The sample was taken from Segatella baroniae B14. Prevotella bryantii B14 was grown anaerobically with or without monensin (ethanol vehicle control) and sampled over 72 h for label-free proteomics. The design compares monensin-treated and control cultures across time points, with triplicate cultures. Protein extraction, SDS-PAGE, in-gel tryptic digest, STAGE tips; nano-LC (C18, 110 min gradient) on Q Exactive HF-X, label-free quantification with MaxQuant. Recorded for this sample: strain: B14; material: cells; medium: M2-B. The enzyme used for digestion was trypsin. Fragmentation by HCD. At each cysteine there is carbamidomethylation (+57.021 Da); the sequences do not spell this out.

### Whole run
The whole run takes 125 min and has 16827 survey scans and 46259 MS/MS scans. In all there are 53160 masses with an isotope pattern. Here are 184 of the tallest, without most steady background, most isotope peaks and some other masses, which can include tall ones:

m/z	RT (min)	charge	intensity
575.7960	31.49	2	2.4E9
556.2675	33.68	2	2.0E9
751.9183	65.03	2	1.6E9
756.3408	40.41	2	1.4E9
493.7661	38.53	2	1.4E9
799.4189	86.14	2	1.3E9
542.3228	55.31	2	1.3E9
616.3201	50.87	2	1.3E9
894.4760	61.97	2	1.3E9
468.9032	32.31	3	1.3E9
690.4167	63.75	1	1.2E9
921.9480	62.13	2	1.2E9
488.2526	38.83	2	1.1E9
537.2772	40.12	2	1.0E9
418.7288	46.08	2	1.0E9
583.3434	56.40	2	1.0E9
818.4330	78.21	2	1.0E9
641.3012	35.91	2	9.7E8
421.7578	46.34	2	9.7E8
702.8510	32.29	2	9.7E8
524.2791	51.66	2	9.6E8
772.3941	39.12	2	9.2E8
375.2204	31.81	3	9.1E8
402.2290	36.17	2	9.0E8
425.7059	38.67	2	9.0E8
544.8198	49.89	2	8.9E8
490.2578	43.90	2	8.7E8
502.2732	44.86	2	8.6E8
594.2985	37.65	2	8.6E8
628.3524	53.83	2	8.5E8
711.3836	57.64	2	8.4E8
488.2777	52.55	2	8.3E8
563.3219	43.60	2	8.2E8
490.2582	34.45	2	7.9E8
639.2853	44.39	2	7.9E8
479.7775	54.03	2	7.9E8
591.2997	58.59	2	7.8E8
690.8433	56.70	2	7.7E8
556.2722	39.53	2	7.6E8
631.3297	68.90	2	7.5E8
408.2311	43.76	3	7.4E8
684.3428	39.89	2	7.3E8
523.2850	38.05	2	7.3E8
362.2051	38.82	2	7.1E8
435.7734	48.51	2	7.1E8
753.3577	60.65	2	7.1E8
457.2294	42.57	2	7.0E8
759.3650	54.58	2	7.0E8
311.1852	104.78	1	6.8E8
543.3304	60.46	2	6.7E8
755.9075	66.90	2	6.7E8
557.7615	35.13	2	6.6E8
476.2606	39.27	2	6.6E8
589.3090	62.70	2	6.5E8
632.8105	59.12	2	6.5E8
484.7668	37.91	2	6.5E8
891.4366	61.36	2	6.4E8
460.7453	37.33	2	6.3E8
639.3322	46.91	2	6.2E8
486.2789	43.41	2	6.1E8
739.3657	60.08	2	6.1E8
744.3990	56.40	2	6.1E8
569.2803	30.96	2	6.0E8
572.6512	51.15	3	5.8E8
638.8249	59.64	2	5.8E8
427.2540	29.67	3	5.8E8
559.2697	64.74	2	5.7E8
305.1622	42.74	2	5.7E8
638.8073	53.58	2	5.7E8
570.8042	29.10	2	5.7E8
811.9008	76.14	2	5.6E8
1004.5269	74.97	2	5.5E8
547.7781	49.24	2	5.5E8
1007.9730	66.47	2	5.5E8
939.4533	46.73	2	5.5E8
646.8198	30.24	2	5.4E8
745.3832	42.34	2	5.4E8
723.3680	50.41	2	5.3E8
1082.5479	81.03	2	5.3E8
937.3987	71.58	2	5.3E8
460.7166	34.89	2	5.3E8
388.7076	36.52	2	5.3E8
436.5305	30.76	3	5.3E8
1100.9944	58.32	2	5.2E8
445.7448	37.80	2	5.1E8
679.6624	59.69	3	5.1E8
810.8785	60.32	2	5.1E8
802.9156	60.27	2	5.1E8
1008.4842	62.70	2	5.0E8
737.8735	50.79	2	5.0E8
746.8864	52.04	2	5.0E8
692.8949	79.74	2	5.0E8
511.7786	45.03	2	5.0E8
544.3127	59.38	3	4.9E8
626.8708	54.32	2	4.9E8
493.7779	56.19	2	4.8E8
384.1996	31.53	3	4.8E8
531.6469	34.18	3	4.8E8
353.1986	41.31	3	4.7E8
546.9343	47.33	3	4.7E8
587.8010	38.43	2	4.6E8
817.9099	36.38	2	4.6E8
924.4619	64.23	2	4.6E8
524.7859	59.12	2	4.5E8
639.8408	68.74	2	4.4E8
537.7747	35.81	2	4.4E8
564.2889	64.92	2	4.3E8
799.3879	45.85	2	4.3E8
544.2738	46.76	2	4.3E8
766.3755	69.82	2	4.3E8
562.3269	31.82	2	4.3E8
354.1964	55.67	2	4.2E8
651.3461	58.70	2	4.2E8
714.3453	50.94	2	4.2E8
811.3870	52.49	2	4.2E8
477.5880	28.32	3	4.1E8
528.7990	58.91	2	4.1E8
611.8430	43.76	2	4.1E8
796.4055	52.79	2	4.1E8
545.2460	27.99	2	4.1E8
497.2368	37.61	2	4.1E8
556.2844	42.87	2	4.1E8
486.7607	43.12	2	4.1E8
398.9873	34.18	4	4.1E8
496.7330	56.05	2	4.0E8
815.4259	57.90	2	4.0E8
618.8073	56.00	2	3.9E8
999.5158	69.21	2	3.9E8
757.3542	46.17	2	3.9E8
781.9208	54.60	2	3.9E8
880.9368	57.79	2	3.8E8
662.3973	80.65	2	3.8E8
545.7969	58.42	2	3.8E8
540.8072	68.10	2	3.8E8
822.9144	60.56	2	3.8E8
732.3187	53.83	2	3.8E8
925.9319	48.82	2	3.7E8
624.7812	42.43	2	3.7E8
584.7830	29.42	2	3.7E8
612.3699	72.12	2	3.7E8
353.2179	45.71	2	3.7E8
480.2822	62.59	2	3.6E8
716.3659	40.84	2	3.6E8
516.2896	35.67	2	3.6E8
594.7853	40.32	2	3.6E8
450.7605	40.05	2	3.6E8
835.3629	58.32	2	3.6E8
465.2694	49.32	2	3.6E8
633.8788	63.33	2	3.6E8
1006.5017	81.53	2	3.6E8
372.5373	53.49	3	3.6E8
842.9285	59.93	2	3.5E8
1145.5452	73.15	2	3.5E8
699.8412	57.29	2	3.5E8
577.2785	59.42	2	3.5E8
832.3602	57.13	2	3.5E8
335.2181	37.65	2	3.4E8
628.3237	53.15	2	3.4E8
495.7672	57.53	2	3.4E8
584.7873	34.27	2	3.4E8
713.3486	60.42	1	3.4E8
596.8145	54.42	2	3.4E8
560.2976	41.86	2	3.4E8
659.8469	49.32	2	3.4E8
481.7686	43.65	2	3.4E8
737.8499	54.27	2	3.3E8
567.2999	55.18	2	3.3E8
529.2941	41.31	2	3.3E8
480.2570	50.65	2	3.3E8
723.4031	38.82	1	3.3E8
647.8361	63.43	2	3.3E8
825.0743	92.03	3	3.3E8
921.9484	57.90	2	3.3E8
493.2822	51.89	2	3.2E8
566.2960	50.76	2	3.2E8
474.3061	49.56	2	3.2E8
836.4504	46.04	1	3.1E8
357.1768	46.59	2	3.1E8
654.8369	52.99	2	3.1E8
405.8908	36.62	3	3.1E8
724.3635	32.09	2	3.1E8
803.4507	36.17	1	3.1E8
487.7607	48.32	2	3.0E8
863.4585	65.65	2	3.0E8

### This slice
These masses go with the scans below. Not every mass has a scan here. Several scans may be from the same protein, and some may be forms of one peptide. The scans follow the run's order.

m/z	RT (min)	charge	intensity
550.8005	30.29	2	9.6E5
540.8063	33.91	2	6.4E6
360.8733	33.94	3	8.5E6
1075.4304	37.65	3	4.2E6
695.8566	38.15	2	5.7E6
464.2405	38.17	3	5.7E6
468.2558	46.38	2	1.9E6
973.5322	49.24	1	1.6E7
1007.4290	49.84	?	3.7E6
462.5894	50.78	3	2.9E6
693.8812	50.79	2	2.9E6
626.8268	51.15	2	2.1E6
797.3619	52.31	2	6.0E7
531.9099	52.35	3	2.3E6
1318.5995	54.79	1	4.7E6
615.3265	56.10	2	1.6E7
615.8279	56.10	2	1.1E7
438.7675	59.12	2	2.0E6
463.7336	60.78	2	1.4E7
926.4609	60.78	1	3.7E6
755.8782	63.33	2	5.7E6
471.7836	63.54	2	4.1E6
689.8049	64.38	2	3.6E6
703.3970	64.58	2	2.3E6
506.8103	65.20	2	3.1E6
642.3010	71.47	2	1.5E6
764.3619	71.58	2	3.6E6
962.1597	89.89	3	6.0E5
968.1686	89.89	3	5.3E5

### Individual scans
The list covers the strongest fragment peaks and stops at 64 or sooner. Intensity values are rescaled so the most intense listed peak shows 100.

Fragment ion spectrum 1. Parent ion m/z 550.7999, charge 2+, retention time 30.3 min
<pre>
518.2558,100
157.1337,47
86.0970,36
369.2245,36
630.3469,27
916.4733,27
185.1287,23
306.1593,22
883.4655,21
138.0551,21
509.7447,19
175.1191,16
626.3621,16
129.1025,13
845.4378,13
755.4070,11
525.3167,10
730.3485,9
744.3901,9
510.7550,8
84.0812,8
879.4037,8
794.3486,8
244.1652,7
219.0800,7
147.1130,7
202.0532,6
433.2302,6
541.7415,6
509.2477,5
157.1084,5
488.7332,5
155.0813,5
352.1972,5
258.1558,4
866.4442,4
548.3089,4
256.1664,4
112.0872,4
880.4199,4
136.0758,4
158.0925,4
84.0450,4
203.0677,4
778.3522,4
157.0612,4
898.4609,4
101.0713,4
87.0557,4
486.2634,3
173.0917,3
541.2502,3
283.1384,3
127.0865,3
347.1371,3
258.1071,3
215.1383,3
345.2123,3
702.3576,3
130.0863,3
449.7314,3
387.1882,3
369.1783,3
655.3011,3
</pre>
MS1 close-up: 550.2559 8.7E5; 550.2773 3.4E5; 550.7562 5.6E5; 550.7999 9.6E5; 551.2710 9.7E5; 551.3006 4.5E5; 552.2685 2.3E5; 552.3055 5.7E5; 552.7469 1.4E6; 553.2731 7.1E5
Interpreted peaks:
y1: 147.1130
y2: 244.1652
y3: 345.2123
y6: 630.3469
y7: 744.3901
y8: 845.4378
y9: 916.4733
b2: 185.1287
b3: 256.1664
y1-H2O: 129.1025
y1-NH3: 130.0863
y9-H2O: 898.4609
y9-H2O^2: 449.7314
a2: 157.1337
internal PSTT: 387.1882
K-NH3 immonium: 84.0812
L/I immonium: 86.0970
N immonium: 87.0557
Candidate: AIATNPSTTPK
Confidence in the match: 0.99
Competing matches: none in contention
From: Na(+)-translocating NADH-quinone reductase subunit A (nqrA, D8DWC1, Segatella baroniae)

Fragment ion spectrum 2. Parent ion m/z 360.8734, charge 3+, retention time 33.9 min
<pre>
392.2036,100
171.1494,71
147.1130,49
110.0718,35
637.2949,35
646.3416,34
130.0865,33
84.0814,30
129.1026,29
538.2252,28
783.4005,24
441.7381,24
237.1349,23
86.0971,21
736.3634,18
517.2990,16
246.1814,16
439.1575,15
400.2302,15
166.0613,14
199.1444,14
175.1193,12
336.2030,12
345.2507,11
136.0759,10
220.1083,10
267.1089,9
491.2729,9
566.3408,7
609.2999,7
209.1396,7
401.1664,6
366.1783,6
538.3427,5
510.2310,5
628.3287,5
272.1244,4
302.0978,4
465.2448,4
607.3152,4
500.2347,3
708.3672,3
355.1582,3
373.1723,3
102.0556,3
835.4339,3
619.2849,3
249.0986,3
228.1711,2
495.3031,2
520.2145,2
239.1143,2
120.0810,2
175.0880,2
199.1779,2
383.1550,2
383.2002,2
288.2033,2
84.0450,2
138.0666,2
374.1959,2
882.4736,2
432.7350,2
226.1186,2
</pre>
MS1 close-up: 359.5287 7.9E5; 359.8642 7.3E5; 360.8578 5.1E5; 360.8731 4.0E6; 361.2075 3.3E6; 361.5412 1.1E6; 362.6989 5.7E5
Interpreted peaks:
y1: 147.1130
y2: 246.1814
y3: 345.2507
y5: 517.2990
y6: 646.3416
y7: 783.4005
y7^2: 392.2036
y8: 882.4736
y8^2: 441.7381
y9^2: 491.2729
b2: 199.1444
b7: 736.3634
b8: 835.4339
y1-H2O: 129.1026
y1-NH3: 130.0865
y2-H2O: 228.1711
y6-H2O: 628.3287
y7-H2O^2: 383.2002
y8-H2O^2: 432.7350
a2: 171.1494
a7: 708.3672
internal VH-CO: 209.1396
internal VH: 237.1349
internal HE-CO: 239.1143
internal HE-H2O: 249.0986
internal HE: 267.1089
internal GDV: 272.1244
internal EGD: 302.0978
internal VVH: 336.2030
internal VHE: 366.1783
internal EGDV: 401.1664
internal HEGD: 439.1575
internal VVHE: 465.2448
E-H2O immonium: 84.0450
K-NH3 immonium: 84.0814
E immonium: 102.0556
H immonium: 110.0718
Candidate: VVVHEGDVVK
Confidence in the match: 0.99
Competing matches: none in contention
From: Na(+)-translocating NADH-quinone reductase subunit A (nqrA, D8DWC1, Segatella baroniae)

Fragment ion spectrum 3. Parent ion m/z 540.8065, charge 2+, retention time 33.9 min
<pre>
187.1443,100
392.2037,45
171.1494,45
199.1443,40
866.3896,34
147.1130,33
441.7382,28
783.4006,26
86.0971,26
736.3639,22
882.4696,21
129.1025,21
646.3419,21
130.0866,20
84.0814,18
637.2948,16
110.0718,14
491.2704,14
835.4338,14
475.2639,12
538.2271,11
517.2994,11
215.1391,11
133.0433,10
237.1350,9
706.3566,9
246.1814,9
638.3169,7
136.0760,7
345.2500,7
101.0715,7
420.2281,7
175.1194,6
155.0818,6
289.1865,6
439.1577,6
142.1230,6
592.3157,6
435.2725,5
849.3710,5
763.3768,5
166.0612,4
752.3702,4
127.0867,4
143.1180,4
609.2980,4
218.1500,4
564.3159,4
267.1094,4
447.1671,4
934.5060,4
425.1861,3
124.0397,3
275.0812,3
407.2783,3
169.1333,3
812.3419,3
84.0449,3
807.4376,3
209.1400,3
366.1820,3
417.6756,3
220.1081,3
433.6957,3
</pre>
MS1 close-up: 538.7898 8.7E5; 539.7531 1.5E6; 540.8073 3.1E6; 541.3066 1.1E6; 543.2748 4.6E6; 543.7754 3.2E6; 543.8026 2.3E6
The same neutral mass as scan 2, at another charge and at about the same time. The peaks in common include scan 2's y3, y5, y6, y7, y7^2, y8, y8^2 and y9^2.
Interpreted peaks:
y1: 147.1130
y2: 246.1814
y3: 345.2500
y5: 517.2994
y6: 646.3419
y7: 783.4006
y7^2: 392.2037
y8: 882.4696
y8^2: 441.7382
y9^2: 491.2704
b2: 199.1443
b4: 435.2725
b5: 564.3159
b7: 736.3639
b8: 835.4338
b9: 934.5060
y1-H2O: 129.1025
y1-NH3: 130.0866
a2: 171.1494
a4: 407.2783
a8: 807.4376
internal VH-CO: 209.1400
internal VH: 237.1350
internal HE: 267.1094
internal HEGD: 439.1577
E-H2O immonium: 84.0449
K-NH3 immonium: 84.0814
H immonium: 110.0718
Candidate: VVVHEGDVVK
Confidence in the match: 0.99
Competing matches: none in contention
From: Na(+)-translocating NADH-quinone reductase subunit A (nqrA, D8DWC1, Segatella baroniae)
Likely interfering peptide: TICNTAMAAK/2 at m/z 540.76, with b2 215.1391, y2 218.1500, y3 289.1865, y4 420.2281, y6 592.3157, y7 706.3566, y8 866.3896

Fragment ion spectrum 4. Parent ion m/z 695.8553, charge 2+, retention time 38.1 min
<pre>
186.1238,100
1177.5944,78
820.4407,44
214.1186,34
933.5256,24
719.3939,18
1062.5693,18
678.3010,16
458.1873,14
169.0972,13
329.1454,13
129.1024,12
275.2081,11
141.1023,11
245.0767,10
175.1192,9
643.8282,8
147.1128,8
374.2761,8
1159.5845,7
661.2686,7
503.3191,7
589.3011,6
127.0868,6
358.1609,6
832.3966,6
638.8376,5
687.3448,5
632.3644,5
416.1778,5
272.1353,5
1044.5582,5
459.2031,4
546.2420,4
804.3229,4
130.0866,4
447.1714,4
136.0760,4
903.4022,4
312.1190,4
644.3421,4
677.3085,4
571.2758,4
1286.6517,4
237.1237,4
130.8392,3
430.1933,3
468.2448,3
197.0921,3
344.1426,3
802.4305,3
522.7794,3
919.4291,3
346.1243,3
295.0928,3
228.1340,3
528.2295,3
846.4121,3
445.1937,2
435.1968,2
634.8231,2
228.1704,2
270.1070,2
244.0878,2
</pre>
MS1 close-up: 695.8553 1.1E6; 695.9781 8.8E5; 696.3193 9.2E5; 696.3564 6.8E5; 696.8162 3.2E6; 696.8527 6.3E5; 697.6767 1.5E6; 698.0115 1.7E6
Interpreted peaks:
y1: 147.1128
y2: 275.2081
y3: 374.2761
y4: 503.3191
y5: 632.3644
y6: 719.3939
y7: 820.4407
y8: 933.5256
y9: 1062.5693
y10: 1177.5944
y10^2: 589.3011
y11^2: 638.8376
b2: 214.1186
b3: 329.1454
b4: 458.1873
b5: 571.2758
y1-H2O: 129.1024
y1-NH3: 130.0866
y7-H2O: 802.4305
y9-H2O: 1044.5582
y9-H2O^2: 522.7794
y10-H2O: 1159.5845
b2-NH3: 197.0921
b3-NH3: 312.1190
a2: 186.1238
a4: 430.1933
prec-NH3^2: 687.3448
internal VK: 228.1704
internal DE: 245.0767
internal VDE: 344.1426
internal SEE: 346.1243
internal DEL: 358.1609
internal SEEV: 445.1937
internal TSEE: 447.1714
Candidate: NVDELTSEEVKK
Confidence in the match: 0.99
Competing matches: none in contention
From: Na(+)-translocating NADH-quinone reductase subunit A (nqrA, D8DWC1, Segatella baroniae)

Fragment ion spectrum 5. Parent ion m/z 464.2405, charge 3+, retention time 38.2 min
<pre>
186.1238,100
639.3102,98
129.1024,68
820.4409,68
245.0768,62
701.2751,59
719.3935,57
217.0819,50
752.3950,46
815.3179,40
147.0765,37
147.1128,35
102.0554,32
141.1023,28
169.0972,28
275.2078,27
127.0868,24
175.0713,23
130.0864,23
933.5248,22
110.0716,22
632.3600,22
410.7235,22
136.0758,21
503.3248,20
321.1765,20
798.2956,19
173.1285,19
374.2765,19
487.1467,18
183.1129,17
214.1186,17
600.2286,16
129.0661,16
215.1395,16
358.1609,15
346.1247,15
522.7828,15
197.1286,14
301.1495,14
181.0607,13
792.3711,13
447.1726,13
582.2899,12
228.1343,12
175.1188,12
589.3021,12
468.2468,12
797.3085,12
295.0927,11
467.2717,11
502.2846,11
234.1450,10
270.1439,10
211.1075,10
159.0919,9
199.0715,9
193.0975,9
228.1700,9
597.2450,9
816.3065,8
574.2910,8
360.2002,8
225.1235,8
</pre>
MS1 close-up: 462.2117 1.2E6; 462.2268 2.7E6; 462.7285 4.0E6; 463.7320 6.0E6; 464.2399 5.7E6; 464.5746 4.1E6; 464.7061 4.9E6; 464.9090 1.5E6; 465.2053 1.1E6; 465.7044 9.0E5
Same neutral mass as scan 4, in a different charge state and at about the same time. Recurring here: that scan's y1, y2, y3, y5, y6, y7, y8 and y10^2.
Interpreted peaks:
y1: 147.1128
y2: 275.2078
y3: 374.2765
y5: 632.3600
y6: 719.3935
y6^2: 360.2002
y7: 820.4409
y7^2: 410.7235
y8: 933.5248
y10^2: 589.3021
b2: 214.1186
y1-H2O: 129.1024
y1-NH3: 130.0864
y9-H2O^2: 522.7828
a2: 186.1238
a3: 301.1495
internal SEE: 346.1247
internal DEL: 358.1609
internal TSEE: 447.1726
E immonium: 102.0554
Candidate: NVDELTSEEVKK
Confidence in the match: 0.99
Competing matches: none in contention
From: Na(+)-translocating NADH-quinone reductase subunit A (nqrA, D8DWC1, Segatella baroniae)
Likely interfering peptide: SSLGNFSSK/2 at m/z 463.73, with b2 175.0713, y2 234.1450, y3 321.1765, y4 468.2468, y5 582.2899, y6 639.3102, y7 752.3950

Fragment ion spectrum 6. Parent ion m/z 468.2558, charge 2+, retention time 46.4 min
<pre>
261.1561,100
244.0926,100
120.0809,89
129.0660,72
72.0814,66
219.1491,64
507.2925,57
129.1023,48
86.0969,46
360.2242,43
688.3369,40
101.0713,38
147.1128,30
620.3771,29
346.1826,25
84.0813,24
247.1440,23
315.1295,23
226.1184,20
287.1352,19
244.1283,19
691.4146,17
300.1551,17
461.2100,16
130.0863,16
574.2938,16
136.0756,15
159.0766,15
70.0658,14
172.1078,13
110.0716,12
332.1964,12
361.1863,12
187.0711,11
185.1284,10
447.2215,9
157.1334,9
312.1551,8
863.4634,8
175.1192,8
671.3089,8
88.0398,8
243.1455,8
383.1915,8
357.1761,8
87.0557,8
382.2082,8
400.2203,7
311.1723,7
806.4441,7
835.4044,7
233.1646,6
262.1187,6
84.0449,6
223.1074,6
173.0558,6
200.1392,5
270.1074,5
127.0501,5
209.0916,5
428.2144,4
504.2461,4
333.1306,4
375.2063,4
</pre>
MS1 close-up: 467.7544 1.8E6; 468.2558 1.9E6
Interpreted peaks:
y1: 147.1128
y2: 261.1561
y3: 360.2242
y4: 507.2925
y5: 620.3771
y6: 691.4146
y7: 806.4441
y8: 863.4634
b2: 129.0660
b3: 244.0926
b4: 315.1295
b5: 428.2144
y1-H2O: 129.1023
y1-NH3: 130.0863
y2-H2O: 243.1455
y2-NH3: 244.1283
a2: 101.0713
a4: 287.1352
a5: 400.2203
internal AL-CO: 157.1334
internal DA-CO: 159.0766
internal GD: 173.0558
internal AL: 185.1284
internal DA: 187.0711
internal FV-CO: 219.1491
internal FV: 247.1440
internal DAL: 300.1551
internal ALF: 332.1964
internal GDAL: 357.1761
internal FVN: 361.1863
internal DALF: 447.2215
V immonium: 72.0814
K-NH3 immonium: 84.0813
L/I immonium: 86.0969
N immonium: 87.0557
D immonium: 88.0398
F immonium: 120.0809
Candidate: AGDALFVNK as its M+1 isotope
Confidence in the match: 0.99
Competing matches: none in contention
From: Na(+)-translocating NADH-quinone reductase subunit A (nqrA, D8DWC1, Segatella baroniae)

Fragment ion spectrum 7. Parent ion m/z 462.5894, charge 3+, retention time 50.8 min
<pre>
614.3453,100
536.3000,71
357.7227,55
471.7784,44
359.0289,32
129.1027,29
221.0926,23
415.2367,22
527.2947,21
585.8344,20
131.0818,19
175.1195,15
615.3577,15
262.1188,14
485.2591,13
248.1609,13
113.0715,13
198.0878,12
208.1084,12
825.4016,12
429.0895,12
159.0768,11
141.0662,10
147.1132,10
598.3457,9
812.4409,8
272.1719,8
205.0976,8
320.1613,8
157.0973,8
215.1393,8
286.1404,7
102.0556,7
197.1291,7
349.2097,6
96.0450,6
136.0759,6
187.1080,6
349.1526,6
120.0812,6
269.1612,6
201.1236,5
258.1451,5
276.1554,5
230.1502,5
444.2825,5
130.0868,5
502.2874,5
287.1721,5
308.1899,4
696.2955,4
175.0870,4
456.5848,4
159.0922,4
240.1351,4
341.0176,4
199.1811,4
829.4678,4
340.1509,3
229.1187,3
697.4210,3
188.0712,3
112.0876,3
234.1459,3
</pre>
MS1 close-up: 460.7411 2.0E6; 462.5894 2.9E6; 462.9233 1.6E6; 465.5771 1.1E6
Interpreted peaks:
y1: 175.1195
y4: 502.2874
y5^2: 308.1899
y6^2: 357.7227
y7: 829.4678
y7^2: 415.2367
y8^2: 471.7784
y9^2: 536.3000
y10^2: 585.8344
y11^2: 614.3453
b2: 159.0768
y4-NH3: 485.2591
y5-NH3: 598.3457
y6-NH3^2: 349.2097
y7-NH3: 812.4409
y9-H2O^2: 527.2947
b2-H2O: 141.0662
b3-H2O: 198.0878
a2: 131.0818
prec-H2O^3: 456.5848
internal GV-CO: 129.1027
internal GV: 157.0973
internal VE-CO: 201.1236
internal VE: 229.1187
internal TGV-H2O: 240.1351
internal TGV: 258.1451
internal GVE: 286.1404
E immonium: 102.0556
R-NH3 immonium: 112.0876
Candidate: GTGVEIDVIGNRR
Confidence in the match: 0.99
Competing matches: none in contention
From: Putative lipoprotein (PBR_1843, D8DUU0, Segatella baroniae)

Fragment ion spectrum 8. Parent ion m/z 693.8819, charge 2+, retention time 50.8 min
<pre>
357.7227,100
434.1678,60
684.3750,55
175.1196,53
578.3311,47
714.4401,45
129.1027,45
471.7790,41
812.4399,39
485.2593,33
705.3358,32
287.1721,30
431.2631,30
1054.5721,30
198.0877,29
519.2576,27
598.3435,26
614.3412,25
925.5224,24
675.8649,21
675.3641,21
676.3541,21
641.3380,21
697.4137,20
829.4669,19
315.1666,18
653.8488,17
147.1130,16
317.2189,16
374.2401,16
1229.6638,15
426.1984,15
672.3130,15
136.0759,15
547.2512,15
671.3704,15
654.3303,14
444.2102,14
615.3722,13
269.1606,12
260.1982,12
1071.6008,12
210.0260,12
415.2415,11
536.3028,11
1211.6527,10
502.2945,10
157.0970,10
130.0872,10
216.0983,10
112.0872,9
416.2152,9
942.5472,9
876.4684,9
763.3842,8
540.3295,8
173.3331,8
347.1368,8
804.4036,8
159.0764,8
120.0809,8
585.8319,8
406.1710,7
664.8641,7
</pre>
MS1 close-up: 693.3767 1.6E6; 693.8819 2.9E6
Interpreted peaks:
y1: 175.1196
y4: 502.2945
y5: 615.3722
y6: 714.4401
y6^2: 357.7227
y7: 829.4669
y7^2: 415.2415
y8: 942.5472
y8^2: 471.7790
y9: 1071.6008
y9^2: 536.3028
y10^2: 585.8319
y11^2: 614.3412
y12^2: 664.8641
b2: 159.0764
b3: 216.0983
b4: 315.1666
b5: 444.2102
b7: 672.3130
b12: 1211.6527
y4-NH3: 485.2593
y5-NH3: 598.3435
y6-NH3: 697.4137
y7-NH3: 812.4399
y8-NH3: 925.5224
y9-NH3: 1054.5721
b3-H2O: 198.0877
b5-H2O: 426.1984
a4: 287.1721
a5: 416.2152
prec-H2O^2: 684.3750
internal GV-CO: 129.1027
internal GV: 157.0970
R-NH3 immonium: 112.0872
Candidate: GTGVEIDVIGNRR as its M+1 isotope
Confidence in the match: 0.99
Competing matches: none in contention
From: Putative lipoprotein (PBR_1843, D8DUU0, Segatella baroniae)

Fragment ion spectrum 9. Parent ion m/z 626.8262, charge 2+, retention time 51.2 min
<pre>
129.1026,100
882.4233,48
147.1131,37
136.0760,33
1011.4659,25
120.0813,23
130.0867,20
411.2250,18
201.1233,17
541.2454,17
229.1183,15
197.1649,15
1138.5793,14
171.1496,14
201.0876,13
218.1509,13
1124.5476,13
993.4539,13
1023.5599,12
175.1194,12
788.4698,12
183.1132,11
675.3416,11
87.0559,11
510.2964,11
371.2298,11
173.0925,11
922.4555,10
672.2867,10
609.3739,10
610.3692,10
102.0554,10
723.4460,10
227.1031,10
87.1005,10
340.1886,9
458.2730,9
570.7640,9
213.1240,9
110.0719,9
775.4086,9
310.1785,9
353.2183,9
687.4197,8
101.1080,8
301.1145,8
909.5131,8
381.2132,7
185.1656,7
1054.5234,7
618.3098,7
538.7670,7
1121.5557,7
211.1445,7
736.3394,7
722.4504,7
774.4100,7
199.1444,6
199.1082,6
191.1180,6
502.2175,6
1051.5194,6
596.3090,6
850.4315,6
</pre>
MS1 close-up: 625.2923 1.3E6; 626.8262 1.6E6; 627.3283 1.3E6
Interpreted peaks:
y1: 147.1131
y2: 218.1509
y3: 381.2132
y4: 541.2454
y5: 672.2867
y7: 882.4233
y8: 1011.4659
y9: 1124.5476
b3: 371.2298
y1-H2O: 129.1026
y1-NH3: 130.0867
y2-NH3: 201.1233
y8-H2O: 993.4539
b3-H2O: 353.2183
a1: 101.1080
prec-NH3^2: 618.3098
internal IEP: 340.1886
internal PLMC: 502.2175
E immonium: 102.0554
Y immonium: 136.0760
Candidate: KIEPLMCYAK
Confidence in the match: 0.99
Competing matches: none in contention
From: Uncharacterized protein (PBR_2193, D8DWW5, Segatella baroniae)

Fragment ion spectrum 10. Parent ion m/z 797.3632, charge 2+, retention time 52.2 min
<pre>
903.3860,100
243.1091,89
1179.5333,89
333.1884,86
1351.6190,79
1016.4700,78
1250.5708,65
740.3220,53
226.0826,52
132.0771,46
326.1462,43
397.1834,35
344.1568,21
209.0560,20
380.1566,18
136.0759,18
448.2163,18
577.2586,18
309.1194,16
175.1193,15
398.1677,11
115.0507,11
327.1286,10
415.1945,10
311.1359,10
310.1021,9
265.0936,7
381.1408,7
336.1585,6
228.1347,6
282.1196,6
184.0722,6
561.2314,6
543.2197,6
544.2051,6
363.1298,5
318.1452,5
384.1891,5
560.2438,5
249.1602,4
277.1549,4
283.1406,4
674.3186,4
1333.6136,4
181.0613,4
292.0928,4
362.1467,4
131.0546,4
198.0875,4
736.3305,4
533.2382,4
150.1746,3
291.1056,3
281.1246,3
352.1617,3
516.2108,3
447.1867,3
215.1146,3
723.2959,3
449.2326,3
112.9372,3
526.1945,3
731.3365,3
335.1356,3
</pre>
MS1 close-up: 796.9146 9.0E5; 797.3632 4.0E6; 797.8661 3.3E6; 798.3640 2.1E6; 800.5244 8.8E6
Interpreted peaks:
y1: 175.1193
y3: 333.1884
y4: 448.2163
y5: 577.2586
y6: 740.3220
y7: 903.3860
y8: 1016.4700
y9: 1179.5333
y10: 1250.5708
y11: 1351.6190
b2: 243.1091
b3: 344.1568
b4: 415.1945
y6-NH3: 723.2959
y11-H2O: 1333.6136
y12-H2O^2: 731.3365
b2-NH3: 226.0826
b3-H2O: 326.1462
b3-NH3: 327.1286
b4-H2O: 397.1834
b4-NH3: 398.1677
b5-H2O: 560.2438
b5-NH3: 561.2314
b6-NH3: 674.3186
a2: 215.1146
internal YL-CO: 249.1602
internal YL: 277.1549
internal TAY-H2O: 318.1452
internal TAY: 336.1585
Y immonium: 136.0759
Candidate: NQTAYLYYEDGTR
Confidence in the match: 0.99
Competing matches: none in contention
From: Putative lipoprotein (PBR_1843, D8DUU0, Segatella baroniae)

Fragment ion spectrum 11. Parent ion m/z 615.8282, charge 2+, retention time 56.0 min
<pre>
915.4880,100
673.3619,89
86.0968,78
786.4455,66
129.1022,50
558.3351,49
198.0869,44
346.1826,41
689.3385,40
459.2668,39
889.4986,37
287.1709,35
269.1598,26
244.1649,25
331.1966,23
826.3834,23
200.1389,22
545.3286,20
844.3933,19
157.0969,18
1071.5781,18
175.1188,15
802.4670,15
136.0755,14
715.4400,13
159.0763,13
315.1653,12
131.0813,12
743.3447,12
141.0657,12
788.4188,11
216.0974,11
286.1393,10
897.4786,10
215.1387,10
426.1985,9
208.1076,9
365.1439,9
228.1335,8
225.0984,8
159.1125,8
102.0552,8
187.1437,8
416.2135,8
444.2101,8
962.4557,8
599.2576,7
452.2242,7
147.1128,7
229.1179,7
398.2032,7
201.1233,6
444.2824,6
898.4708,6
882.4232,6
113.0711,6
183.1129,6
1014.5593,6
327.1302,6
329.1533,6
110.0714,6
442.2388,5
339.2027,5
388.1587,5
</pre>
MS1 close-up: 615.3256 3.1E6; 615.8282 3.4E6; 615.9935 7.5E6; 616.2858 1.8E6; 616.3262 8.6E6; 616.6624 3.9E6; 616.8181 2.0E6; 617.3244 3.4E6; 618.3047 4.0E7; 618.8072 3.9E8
Interpreted peaks:
y1: 175.1188
y3: 346.1826
y4: 459.2668
y5: 558.3351
y6: 673.3619
y7: 786.4455
y8: 915.4880
y9: 1014.5593
y10: 1071.5781
b2: 159.0763
b3: 216.0974
b4: 315.1653
b5: 444.2101
y3-NH3: 329.1533
y4-NH3: 442.2388
y8-H2O: 897.4786
b2-H2O: 141.0657
b3-H2O: 198.0869
b5-H2O: 426.1985
a2: 131.0813
a4: 287.1709
a5: 416.2135
internal GV-CO: 129.1022
internal GV: 157.0969
internal VE-CO: 201.1233
internal VE: 229.1179
internal GVE: 286.1393
L/I immonium: 86.0968
E immonium: 102.0552
Candidate: GTGVEIDVIGNR as its M+1 isotope
Confidence in the match: 0.99
Competing matches: none in contention
From: Putative lipoprotein (PBR_1843, D8DUU0, Segatella baroniae)

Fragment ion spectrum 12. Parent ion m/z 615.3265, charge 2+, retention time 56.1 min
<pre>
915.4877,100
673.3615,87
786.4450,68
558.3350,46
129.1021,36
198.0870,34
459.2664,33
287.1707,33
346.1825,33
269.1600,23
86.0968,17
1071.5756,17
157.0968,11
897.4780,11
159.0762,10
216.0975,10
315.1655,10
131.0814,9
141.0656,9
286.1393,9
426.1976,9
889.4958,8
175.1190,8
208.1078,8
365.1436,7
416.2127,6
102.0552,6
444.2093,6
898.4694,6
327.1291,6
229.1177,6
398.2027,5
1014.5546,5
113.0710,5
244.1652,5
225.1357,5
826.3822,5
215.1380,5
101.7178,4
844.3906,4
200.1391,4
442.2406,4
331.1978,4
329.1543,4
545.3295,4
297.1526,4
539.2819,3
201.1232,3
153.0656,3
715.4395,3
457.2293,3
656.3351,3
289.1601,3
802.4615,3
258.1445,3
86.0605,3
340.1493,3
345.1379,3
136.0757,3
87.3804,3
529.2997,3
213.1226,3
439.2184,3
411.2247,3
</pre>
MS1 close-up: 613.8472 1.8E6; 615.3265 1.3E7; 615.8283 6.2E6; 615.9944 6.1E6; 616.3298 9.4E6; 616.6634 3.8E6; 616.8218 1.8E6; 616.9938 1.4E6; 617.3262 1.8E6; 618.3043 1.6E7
Against scan 7, the neutral mass is about 156.11 Da lighter. The peaks in common include scan 7's b2 and y1. Shifted by that mass: scan 7's y4 to 346.1825 (y3 here), y7 to 673.3615 (y6 here).
Interpreted peaks:
y1: 175.1190
y2: 289.1601
y3: 346.1825
y4: 459.2664
y5: 558.3350
y6: 673.3615
y7: 786.4450
y8: 915.4877
y9: 1014.5546
y10: 1071.5756
b2: 159.0762
b3: 216.0975
b4: 315.1655
b5: 444.2093
y3-NH3: 329.1543
y4-NH3: 442.2406
y6-NH3: 656.3351
y8-H2O: 897.4780
y8-NH3: 898.4694
b2-H2O: 141.0656
b3-H2O: 198.0870
b4-H2O: 297.1526
b5-H2O: 426.1976
b6-H2O: 539.2819
a2: 131.0814
a4: 287.1707
a5: 416.2127
internal GV-CO: 129.1021
internal GV: 157.0968
internal VE-CO: 201.1232
internal VE: 229.1177
internal TGV: 258.1445
internal GVE: 286.1393
internal VEID: 457.2293
L/I immonium: 86.0968
E immonium: 102.0552
Candidate: GTGVEIDVIGNR
Confidence in the match: 0.99
Competing matches: none in contention
From: Putative lipoprotein (PBR_1843, D8DUU0, Segatella baroniae)
Likely interfering peptide: NLSHYQTISSGITLSPK/3 at m/z 615.99, with y2 244.1652, y3 331.1978, y5 545.3295, y8 802.4615, b7 844.3906, y9 889.4958

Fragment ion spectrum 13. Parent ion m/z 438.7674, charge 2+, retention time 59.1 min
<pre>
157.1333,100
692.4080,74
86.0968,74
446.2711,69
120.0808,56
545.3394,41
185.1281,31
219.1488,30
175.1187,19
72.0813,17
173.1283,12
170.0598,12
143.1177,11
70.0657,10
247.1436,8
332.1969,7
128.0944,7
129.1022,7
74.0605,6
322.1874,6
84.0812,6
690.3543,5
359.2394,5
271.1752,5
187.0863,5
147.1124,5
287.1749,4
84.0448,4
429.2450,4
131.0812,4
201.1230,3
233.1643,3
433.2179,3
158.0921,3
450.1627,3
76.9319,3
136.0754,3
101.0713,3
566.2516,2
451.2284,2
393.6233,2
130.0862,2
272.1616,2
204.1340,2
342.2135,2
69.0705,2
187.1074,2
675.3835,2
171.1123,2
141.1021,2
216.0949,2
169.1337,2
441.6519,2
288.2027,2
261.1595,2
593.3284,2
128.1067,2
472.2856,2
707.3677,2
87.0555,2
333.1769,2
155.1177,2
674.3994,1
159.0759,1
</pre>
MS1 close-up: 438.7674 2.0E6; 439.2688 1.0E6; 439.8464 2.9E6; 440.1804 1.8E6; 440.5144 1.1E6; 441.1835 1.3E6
Interpreted peaks:
y1: 175.1187
y2: 288.2027
y3: 359.2394
y4: 446.2711
y5: 545.3394
y6: 692.4080
b2: 185.1281
b3: 332.1969
y1-NH3: 158.0921
y2-NH3: 271.1752
y3-NH3: 342.2135
y4-NH3: 429.2450
y6-H2O: 674.3994
y6-NH3: 675.3835
a2: 157.1333
internal SA-CO: 131.0812
internal SA: 159.0759
internal VS: 187.1074
internal FV-CO: 219.1488
internal IF-CO: 233.1643
internal FV: 247.1436
internal IF: 261.1595
internal SAL: 272.1616
V immonium: 72.0813
L/I immonium: 86.0968
F immonium: 120.0808
Candidate: AIFVSALR
Confidence in the match: 0.99
Competing matches: none in contention
From: Na(+)-translocating NADH-quinone reductase subunit A (nqrA, D8DWC1, Segatella baroniae)

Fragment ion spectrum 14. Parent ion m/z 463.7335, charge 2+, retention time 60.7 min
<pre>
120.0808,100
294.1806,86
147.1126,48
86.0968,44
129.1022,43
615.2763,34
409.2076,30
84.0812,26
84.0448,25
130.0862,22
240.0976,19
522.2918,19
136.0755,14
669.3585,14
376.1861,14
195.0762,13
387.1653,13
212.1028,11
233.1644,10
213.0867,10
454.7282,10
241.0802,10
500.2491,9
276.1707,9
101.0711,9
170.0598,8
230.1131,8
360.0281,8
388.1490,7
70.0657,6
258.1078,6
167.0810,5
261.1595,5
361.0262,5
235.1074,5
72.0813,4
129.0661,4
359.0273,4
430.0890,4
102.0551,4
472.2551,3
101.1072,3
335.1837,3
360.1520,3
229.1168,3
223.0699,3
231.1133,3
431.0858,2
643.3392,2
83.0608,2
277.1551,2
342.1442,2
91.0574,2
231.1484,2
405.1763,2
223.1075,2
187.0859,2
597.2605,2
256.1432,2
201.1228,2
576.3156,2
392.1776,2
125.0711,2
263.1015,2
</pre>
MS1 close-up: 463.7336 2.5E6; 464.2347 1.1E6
Interpreted peaks:
y1: 147.1126
y2: 294.1806
y3: 409.2076
y4: 522.2918
y5: 669.3585
y5^2: 335.1837
b2: 258.1078
b3: 405.1763
y1-H2O: 129.1022
y1-NH3: 130.0862
y2-H2O: 276.1707
y2-NH3: 277.1551
y3-NH3: 392.1776
b2-H2O: 240.0976
b2-NH3: 241.0802
b3-H2O: 387.1653
b3-NH3: 388.1490
b4-H2O: 500.2491
b5-H2O: 615.2763
a1: 101.0711
a2: 230.1131
prec-H2O^2: 454.7282
internal LD-CO: 201.1228
internal LD: 229.1168
internal FL-CO: 233.1644
internal DF-CO: 235.1074
internal FL: 261.1595
internal DF: 263.1015
internal FLD: 376.1861
E-H2O immonium: 84.0448
K-NH3 immonium: 84.0812
L/I immonium: 86.0968
K immonium: 101.1072
E immonium: 102.0551
F immonium: 120.0808
Candidate: QEFLDFK
Confidence in the match: 0.99
Competing matches: none in contention
From: Uncharacterized protein (PBR_2193, D8DWW5, Segatella baroniae)

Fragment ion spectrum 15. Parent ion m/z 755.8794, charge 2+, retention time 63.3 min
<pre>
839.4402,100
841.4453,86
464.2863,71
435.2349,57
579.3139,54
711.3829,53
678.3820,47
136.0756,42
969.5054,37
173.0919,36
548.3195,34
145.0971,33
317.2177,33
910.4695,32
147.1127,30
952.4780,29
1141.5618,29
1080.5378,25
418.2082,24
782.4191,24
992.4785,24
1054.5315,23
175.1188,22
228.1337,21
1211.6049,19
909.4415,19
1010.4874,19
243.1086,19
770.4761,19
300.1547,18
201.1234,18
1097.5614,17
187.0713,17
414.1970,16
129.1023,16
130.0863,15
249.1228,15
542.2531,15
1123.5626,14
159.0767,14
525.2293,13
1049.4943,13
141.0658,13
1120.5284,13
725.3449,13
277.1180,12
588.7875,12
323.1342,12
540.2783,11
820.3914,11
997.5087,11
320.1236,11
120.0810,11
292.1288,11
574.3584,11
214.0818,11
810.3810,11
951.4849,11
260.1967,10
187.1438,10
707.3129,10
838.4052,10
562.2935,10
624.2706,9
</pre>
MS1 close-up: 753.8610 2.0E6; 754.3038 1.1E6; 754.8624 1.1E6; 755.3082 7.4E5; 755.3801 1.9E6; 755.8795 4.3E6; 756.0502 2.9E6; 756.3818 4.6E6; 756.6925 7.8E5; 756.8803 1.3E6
Interpreted peaks:
y1: 147.1127
y2: 260.1967
y3: 317.2177
y4: 464.2863
y5: 579.3139
y6: 678.3820
y7: 841.4453
y8: 969.5054
y9: 1097.5614
y10: 1211.6049
b2: 187.0713
b3: 300.1547
b4: 414.1970
b5: 542.2531
y1-H2O: 129.1023
y1-NH3: 130.0863
y8-H2O: 951.4849
y8-NH3: 952.4780
y9-NH3: 1080.5378
y9-H2O^2: 540.2783
b5-NH3: 525.2293
a2: 159.0767
internal LN: 228.1337
internal NQ: 243.1086
internal QY: 292.1288
internal DFG: 320.1236
F immonium: 120.0810
Y immonium: 136.0756
Candidate: ADLNQQYVDFGIK
Confidence in the match: 0.99
Competing matches: none in contention
From: Na(+)-translocating NADH-quinone reductase subunit A (nqrA, D8DWC1, Segatella baroniae)
Likely interfering peptide: TAISQDHGVTISGSAGAYLPYR/3 at m/z 755.38, with b2 173.0919, y1 175.1188, y3 435.2349, y4 548.3195, y5 711.3829, y6 782.4191, y7 839.4402, b9 909.4415, y9 997.5087, b10 1010.4874, y10 1054.5315, y11 1141.5618

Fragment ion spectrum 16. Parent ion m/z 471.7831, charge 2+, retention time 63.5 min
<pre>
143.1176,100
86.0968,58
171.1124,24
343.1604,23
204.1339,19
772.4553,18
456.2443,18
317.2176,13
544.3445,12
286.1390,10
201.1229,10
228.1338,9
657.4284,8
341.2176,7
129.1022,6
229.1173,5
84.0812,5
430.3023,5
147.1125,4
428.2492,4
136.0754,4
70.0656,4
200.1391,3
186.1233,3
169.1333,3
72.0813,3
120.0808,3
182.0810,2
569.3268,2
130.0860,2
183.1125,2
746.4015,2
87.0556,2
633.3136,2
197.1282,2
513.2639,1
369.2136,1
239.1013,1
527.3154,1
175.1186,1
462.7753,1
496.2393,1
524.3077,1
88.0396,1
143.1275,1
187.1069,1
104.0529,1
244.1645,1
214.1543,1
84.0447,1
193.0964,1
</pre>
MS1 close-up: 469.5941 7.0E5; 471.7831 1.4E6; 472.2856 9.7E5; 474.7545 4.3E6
Interpreted peaks:
y1: 147.1125
y2: 204.1339
y3: 317.2176
y4: 430.3023
y5: 544.3445
y6: 657.4284
y7: 772.4553
b2: 171.1124
b3: 286.1390
b5: 513.2639
y1-H2O: 129.1022
y1-NH3: 130.0860
y2-H2O: 186.1233
y2-NH3: 187.1069
y5-NH3: 527.3154
b5-NH3: 496.2393
a2: 143.1176
prec-H2O^2: 462.7753
internal IN-CO: 200.1391
internal LD-CO: 201.1229
internal IN: 228.1338
internal LD: 229.1173
internal INL: 341.2176
internal DIN: 343.1604
internal LDIN: 456.2443
K-NH3 immonium: 84.0812
L/I immonium: 86.0968
N immonium: 87.0556
D immonium: 88.0396
Candidate: GLDINLIGK
Confidence in the match: 0.99
Competing matches: none in contention
From: Na(+)-translocating NADH-quinone reductase subunit A (nqrA, D8DWC1, Segatella baroniae)

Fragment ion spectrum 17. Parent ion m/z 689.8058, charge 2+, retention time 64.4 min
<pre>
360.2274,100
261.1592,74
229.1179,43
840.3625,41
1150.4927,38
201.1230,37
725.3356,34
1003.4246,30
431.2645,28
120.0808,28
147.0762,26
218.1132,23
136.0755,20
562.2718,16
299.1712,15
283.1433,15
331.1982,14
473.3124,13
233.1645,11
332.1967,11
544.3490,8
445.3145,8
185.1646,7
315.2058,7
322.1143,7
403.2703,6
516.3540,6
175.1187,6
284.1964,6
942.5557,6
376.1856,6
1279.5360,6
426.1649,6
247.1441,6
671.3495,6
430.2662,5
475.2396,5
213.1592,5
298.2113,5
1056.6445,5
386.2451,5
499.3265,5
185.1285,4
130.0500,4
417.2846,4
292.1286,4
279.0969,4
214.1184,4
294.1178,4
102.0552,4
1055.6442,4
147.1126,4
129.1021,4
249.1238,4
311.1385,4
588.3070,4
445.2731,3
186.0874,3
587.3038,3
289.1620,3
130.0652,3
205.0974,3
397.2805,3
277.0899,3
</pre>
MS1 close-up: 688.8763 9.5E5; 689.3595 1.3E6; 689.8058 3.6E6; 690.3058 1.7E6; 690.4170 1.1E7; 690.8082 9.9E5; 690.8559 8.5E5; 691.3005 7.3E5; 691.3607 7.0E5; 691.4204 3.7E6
Interpreted peaks:
y1: 175.1187
y2: 289.1620
y3: 475.2396
y4: 562.2718
y5: 725.3356
y6: 840.3625
y7: 1003.4246
y8: 1150.4927
y9: 1279.5360
b2: 229.1179
b3: 376.1856
a2: 201.1230
internal FYD: 426.1649
E immonium: 102.0552
F immonium: 120.0808
Y immonium: 136.0755
Candidate: VEFYDYSWNR
Confidence in the match: 0.99
Competing matches: none in contention
From: Uncharacterized protein (PBR_2193, D8DWW5, Segatella baroniae)

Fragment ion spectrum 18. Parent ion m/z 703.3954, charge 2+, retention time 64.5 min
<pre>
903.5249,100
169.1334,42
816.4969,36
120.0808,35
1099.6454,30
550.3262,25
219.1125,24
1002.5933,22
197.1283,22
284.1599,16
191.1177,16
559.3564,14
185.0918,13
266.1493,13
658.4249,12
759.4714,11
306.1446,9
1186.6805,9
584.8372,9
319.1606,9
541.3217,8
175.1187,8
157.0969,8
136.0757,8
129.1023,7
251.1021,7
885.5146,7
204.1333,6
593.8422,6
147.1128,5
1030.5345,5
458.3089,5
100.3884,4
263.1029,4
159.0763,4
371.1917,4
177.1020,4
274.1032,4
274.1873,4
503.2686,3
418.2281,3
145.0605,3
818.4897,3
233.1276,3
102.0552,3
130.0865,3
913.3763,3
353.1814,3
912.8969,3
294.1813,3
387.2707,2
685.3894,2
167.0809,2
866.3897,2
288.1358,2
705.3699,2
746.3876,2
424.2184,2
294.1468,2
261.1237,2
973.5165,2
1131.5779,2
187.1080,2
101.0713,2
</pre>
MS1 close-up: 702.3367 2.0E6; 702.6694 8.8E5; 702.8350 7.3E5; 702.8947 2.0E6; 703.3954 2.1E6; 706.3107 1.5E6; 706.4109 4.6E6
Interpreted peaks:
y1: 175.1187
y2: 274.1873
y3: 387.2707
y4: 458.3089
y5: 559.3564
y6: 658.4249
y7: 759.4714
y8: 816.4969
y9: 903.5249
y10: 1002.5933
y11: 1099.6454
y11^2: 550.3262
y12: 1186.6805
y12^2: 593.8422
b2: 219.1125
b3: 306.1446
y9-H2O: 885.5146
y11-H2O^2: 541.3217
y12-H2O^2: 584.8372
b3-H2O: 288.1358
a2: 191.1177
internal SG: 145.0605
internal SP-CO: 157.0969
internal AS: 159.0763
internal SP-H2O: 167.0809
internal PV-CO: 169.1334
internal SP: 185.0918
internal VS: 187.1080
internal PV: 197.1283
internal SPV-H2O: 266.1493
internal SPV: 284.1599
internal SPVS: 371.1917
F immonium: 120.0808
Candidate: FASPVSGTVTAIVR as its M+1 isotope
Confidence in the match: 0.99
Competing matches: none in contention
From: Na(+)-translocating NADH-quinone reductase subunit A (nqrA, D8DWC1, Segatella baroniae)

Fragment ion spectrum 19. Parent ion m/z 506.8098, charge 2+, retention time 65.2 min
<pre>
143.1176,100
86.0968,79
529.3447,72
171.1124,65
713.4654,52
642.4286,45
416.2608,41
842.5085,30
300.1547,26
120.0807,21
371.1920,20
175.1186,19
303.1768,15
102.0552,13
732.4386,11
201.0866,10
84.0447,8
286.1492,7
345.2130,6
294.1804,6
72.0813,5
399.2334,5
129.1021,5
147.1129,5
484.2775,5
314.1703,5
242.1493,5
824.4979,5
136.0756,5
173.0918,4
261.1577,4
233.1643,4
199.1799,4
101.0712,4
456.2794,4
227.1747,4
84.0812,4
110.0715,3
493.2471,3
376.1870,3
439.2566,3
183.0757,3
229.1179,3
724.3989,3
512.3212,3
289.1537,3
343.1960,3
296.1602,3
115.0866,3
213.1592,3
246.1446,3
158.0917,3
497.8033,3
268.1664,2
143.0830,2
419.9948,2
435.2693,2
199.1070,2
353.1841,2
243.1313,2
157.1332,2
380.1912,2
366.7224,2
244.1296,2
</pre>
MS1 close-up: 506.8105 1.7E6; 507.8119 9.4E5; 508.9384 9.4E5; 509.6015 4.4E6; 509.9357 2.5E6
Interpreted peaks:
y1: 175.1186
y2: 303.1768
y3: 416.2608
y4: 529.3447
y5: 642.4286
y6: 713.4654
y7: 842.5085
b2: 171.1124
b3: 300.1547
b4: 371.1920
b5: 484.2775
y1-NH3: 158.0917
y2-NH3: 286.1492
y3-NH3: 399.2334
y4-NH3: 512.3212
y7-H2O: 824.4979
b4-H2O: 353.1841
a2: 143.1176
a4: 343.1960
a5: 456.2794
prec-H2O^2: 497.8033
internal EA-CO: 173.0918
internal EA-H2O: 183.0757
internal II-CO: 199.1799
internal EA: 201.0866
internal II: 227.1747
internal LQ: 242.1493
internal LE: 243.1313
internal LEA-H2O: 296.1602
internal LEA: 314.1703
E-H2O immonium: 84.0447
L/I immonium: 86.0968
Q immonium: 101.0712
E immonium: 102.0552
Candidate: GLEAIILQR
Confidence in the match: 0.99
Competing matches: none in contention
From: Uncharacterized protein (PBR_2193, D8DWW5, Segatella baroniae)

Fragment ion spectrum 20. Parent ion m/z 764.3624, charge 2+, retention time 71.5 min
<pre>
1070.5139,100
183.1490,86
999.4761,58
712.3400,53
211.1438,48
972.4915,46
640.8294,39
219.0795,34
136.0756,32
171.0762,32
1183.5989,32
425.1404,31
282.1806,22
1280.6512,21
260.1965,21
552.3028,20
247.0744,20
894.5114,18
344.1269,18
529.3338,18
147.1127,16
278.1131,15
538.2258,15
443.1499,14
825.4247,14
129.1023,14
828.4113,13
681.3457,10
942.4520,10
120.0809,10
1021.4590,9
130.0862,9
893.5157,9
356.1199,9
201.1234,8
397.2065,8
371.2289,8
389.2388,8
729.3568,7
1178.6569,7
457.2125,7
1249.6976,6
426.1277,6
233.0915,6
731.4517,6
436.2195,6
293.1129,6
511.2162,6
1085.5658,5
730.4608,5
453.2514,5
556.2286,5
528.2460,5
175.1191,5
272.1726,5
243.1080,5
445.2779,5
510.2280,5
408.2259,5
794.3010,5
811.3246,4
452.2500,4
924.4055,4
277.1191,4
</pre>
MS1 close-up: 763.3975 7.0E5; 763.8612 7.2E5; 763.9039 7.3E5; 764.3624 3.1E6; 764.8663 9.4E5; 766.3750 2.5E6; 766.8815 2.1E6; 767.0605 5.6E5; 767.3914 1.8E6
Interpreted peaks:
y1: 147.1127
y2: 260.1965
y3: 389.2388
y4: 552.3028
y5: 681.3457
y6: 828.4113
y7: 942.4520
y8: 999.4761
y9: 1070.5139
y10: 1183.5989
y11: 1280.6512
y11^2: 640.8294
b2: 247.0744
b3: 344.1269
b4: 457.2125
b5: 528.2460
y1-H2O: 129.1023
y1-NH3: 130.0862
y3-H2O: 371.2289
a2: 219.0795
internal PL-CO: 183.1490
internal PL: 211.1438
internal AGN: 243.1080
internal FE: 277.1191
internal PLA: 282.1806
internal EY: 293.1129
F immonium: 120.0809
Y immonium: 136.0756
Candidate: DMPLAGNFEYELK as its M+1 isotope
Confidence in the match: 0.99
Competing matches: none in contention
From: Na(+)-translocating NADH-quinone reductase subunit A (nqrA, D8DWC1, Segatella baroniae)

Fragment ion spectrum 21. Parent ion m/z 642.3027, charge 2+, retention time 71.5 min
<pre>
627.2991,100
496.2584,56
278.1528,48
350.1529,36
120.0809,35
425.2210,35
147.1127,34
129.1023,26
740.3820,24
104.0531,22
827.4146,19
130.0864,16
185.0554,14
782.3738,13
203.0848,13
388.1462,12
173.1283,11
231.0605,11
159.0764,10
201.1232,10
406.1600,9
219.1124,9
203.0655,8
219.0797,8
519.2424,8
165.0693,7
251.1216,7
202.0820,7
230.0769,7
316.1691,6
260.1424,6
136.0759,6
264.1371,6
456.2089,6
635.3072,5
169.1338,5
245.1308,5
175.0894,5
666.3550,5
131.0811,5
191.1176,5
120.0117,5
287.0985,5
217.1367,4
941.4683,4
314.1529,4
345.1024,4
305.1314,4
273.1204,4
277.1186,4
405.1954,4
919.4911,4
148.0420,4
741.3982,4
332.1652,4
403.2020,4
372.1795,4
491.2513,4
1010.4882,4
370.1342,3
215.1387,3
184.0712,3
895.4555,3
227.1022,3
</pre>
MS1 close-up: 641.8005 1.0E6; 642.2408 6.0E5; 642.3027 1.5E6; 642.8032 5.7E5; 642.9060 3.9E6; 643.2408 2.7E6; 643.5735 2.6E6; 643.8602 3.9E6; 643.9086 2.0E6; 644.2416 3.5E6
Interpreted peaks:
y1: 147.1127
y2: 278.1528
b3: 388.1462
y1-H2O: 129.1023
y1-NH3: 130.0864
y2-H2O: 260.1424
b3-H2O: 370.1342
M immonium: 104.0531
F immonium: 120.0809
Candidate: (pyro)-QEFLDFKDMK
Confidence in the match: 0.90
Competing matches: none in contention
From: Uncharacterized protein (PBR_2193, D8DWW5, Segatella baroniae)

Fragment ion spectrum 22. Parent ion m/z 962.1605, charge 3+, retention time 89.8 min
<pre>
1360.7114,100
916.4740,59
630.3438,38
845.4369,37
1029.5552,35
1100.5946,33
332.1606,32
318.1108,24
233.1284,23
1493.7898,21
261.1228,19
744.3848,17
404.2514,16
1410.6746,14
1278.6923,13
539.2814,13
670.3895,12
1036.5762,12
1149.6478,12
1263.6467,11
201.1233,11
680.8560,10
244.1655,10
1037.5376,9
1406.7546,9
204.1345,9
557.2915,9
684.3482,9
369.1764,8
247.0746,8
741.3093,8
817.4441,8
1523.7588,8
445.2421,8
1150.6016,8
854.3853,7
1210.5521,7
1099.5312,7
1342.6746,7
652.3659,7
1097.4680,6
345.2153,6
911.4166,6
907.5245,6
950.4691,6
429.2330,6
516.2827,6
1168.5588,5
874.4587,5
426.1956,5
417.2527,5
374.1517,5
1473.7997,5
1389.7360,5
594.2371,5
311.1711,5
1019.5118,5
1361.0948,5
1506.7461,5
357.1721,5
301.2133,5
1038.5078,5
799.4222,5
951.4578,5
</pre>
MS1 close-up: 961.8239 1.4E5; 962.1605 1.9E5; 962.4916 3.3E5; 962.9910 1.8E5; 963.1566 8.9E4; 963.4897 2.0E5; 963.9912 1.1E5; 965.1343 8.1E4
Interpreted peaks:
y2: 244.1655
y3: 345.2153
y6: 630.3438
y7: 744.3848
y8: 845.4369
y9: 916.4740
y10: 1029.5552
y11: 1100.5946
y12: 1263.6467
y13: 1360.7114
y13^2: 680.8560
y14: 1473.7997
b2: 201.1233
b4: 429.2330
b6: 557.2915
b8: 817.4441
b9: 874.4587
b10: 1037.5376
b11: 1168.5588
b13: 1410.6746
b14: 1523.7588
b6-H2O: 539.2814
b7-H2O: 652.3659
b8-H2O: 799.4222
b10-H2O: 1019.5118
b14-NH3: 1506.7461
internal PY-CO: 233.1284
internal PY: 261.1228
internal PYA: 332.1606
internal MNQ: 374.1517
internal LPYA: 445.2421
internal PYAIA: 516.2827
Candidate: SLLDAGLFGYMNQLPYAIATNPSTTPK as its M+1 isotope
Confidence in the match: 0.99
Competing matches: none in contention
From: Na(+)-translocating NADH-quinone reductase subunit A (nqrA, D8DWC1, Segatella baroniae)

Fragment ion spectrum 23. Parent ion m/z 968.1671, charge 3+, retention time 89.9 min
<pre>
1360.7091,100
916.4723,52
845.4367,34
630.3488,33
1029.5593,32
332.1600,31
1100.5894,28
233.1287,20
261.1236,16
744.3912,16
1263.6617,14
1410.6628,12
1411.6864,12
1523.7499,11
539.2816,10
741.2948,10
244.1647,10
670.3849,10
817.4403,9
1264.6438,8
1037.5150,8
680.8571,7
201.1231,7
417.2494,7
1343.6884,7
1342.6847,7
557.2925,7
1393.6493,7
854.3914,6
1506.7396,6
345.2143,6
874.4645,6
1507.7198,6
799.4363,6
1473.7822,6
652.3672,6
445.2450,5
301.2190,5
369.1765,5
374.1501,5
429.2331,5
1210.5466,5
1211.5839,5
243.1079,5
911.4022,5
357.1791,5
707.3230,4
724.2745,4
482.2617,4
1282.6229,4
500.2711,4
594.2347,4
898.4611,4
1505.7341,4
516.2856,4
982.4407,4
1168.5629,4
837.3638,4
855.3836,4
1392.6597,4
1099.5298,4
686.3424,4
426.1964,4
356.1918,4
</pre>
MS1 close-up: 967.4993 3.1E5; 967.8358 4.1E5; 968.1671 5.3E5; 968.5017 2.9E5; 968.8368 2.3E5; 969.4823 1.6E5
Interpreted peaks:
y2: 244.1647
y3: 345.2143
y6: 630.3488
y7: 744.3912
y8: 845.4367
y9: 916.4723
y10: 1029.5593
y11: 1100.5894
y12: 1263.6617
y13: 1360.7091
y13^2: 680.8571
y14: 1473.7822
b2: 201.1231
b4: 429.2331
b5: 500.2711
b6: 557.2925
b7: 670.3849
b8: 817.4403
b9: 874.4645
b10: 1037.5150
y9-H2O: 898.4611
y13-H2O: 1342.6847
y13-NH3: 1343.6884
b5-H2O: 482.2617
b6-H2O: 539.2816
b7-H2O: 652.3672
b8-H2O: 799.4363
internal PY-CO: 233.1287
internal NQ: 243.1079
internal PY: 261.1236
internal PYA: 332.1600
internal NQL: 356.1918
internal LDAG: 357.1791
internal LPYA: 445.2450
Candidate: SLLDAGLFGYM(ox)NQLPYAIATNPSTTPK as its M+3 isotope
Confidence in the match: 0.85
Competing matches: none in contention
From: Na(+)-translocating NADH-quinone reductase subunit A (nqrA, D8DWC1, Segatella baroniae)

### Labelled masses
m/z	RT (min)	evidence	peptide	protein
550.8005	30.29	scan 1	AIATNPSTTPK	nqrA
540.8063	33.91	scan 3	VVVHEGDVVK	nqrA
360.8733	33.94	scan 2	VVVHEGDVVK	nqrA
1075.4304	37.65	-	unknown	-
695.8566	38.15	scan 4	NVDELTSEEVKK	nqrA
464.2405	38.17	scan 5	NVDELTSEEVKK	nqrA
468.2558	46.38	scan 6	AGDALFVNK as its M+1 isotope	nqrA
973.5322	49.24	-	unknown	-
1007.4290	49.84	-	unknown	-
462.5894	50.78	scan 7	GTGVEIDVIGNRR	Putative lipoprotein (D8DUU0)
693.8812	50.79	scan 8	GTGVEIDVIGNRR as its M+1 isotope	Putative lipoprotein (D8DUU0)
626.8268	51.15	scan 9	KIEPLMCYAK	Uncharacterized protein (D8DWW5)
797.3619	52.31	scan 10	NQTAYLYYEDGTR	Putative lipoprotein (D8DUU0)
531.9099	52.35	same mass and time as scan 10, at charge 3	NQTAYLYYEDGTR	Putative lipoprotein (D8DUU0)
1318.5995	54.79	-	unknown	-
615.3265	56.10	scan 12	GTGVEIDVIGNR	Putative lipoprotein (D8DUU0)
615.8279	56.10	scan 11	GTGVEIDVIGNR as its M+1 isotope	Putative lipoprotein (D8DUU0)
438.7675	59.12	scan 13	AIFVSALR	nqrA
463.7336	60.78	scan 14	QEFLDFK	Uncharacterized protein (D8DWW5)
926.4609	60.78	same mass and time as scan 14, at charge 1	QEFLDFK	Uncharacterized protein (D8DWW5)
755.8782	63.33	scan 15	ADLNQQYVDFGIK	nqrA
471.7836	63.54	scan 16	GLDINLIGK	nqrA
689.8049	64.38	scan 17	VEFYDYSWNR	Uncharacterized protein (D8DWW5)
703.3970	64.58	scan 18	FASPVSGTVTAIVR as its M+1 isotope	nqrA
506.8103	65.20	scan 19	GLEAIILQR	Uncharacterized protein (D8DWW5)
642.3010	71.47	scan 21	(pyro)-QEFLDFKDMK	Uncharacterized protein (D8DWW5)
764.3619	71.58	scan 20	DMPLAGNFEYELK as its M+1 isotope	nqrA
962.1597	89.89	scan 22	SLLDAGLFGYMNQLPYAIATNPSTTPK as its M+1 isotope	nqrA
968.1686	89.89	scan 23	SLLDAGLFGYM(ox)NQLPYAIATNPSTTPK as its M+3 isotope	nqrA

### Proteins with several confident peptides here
- Scans 1, 2, 3, 4, 5, 6, 13, 15, 16, 18, 20, 22 and 23: 10 peptides of Na(+)-translocating NADH-quinone reductase subunit A (nqrA, D8DWC1, Segatella baroniae). These scans cover residues 10-18, 46-64, 71-84 and 97-169 of its 449 residues.
- Scans 7, 8, 10, 11 and 12: 3 peptides of Putative lipoprotein (PBR_1843, D8DUU0, Segatella baroniae). These scans cover residues 74-86 and 97-109 of its 194 residues.
- Scans 9, 14, 17, 19 and 21: 5 peptides of Uncharacterized protein (PBR_2193, D8DWW5, Segatella baroniae). These scans cover residues 45-54, 115-124, 161-170 and 194-202 of its 212 residues.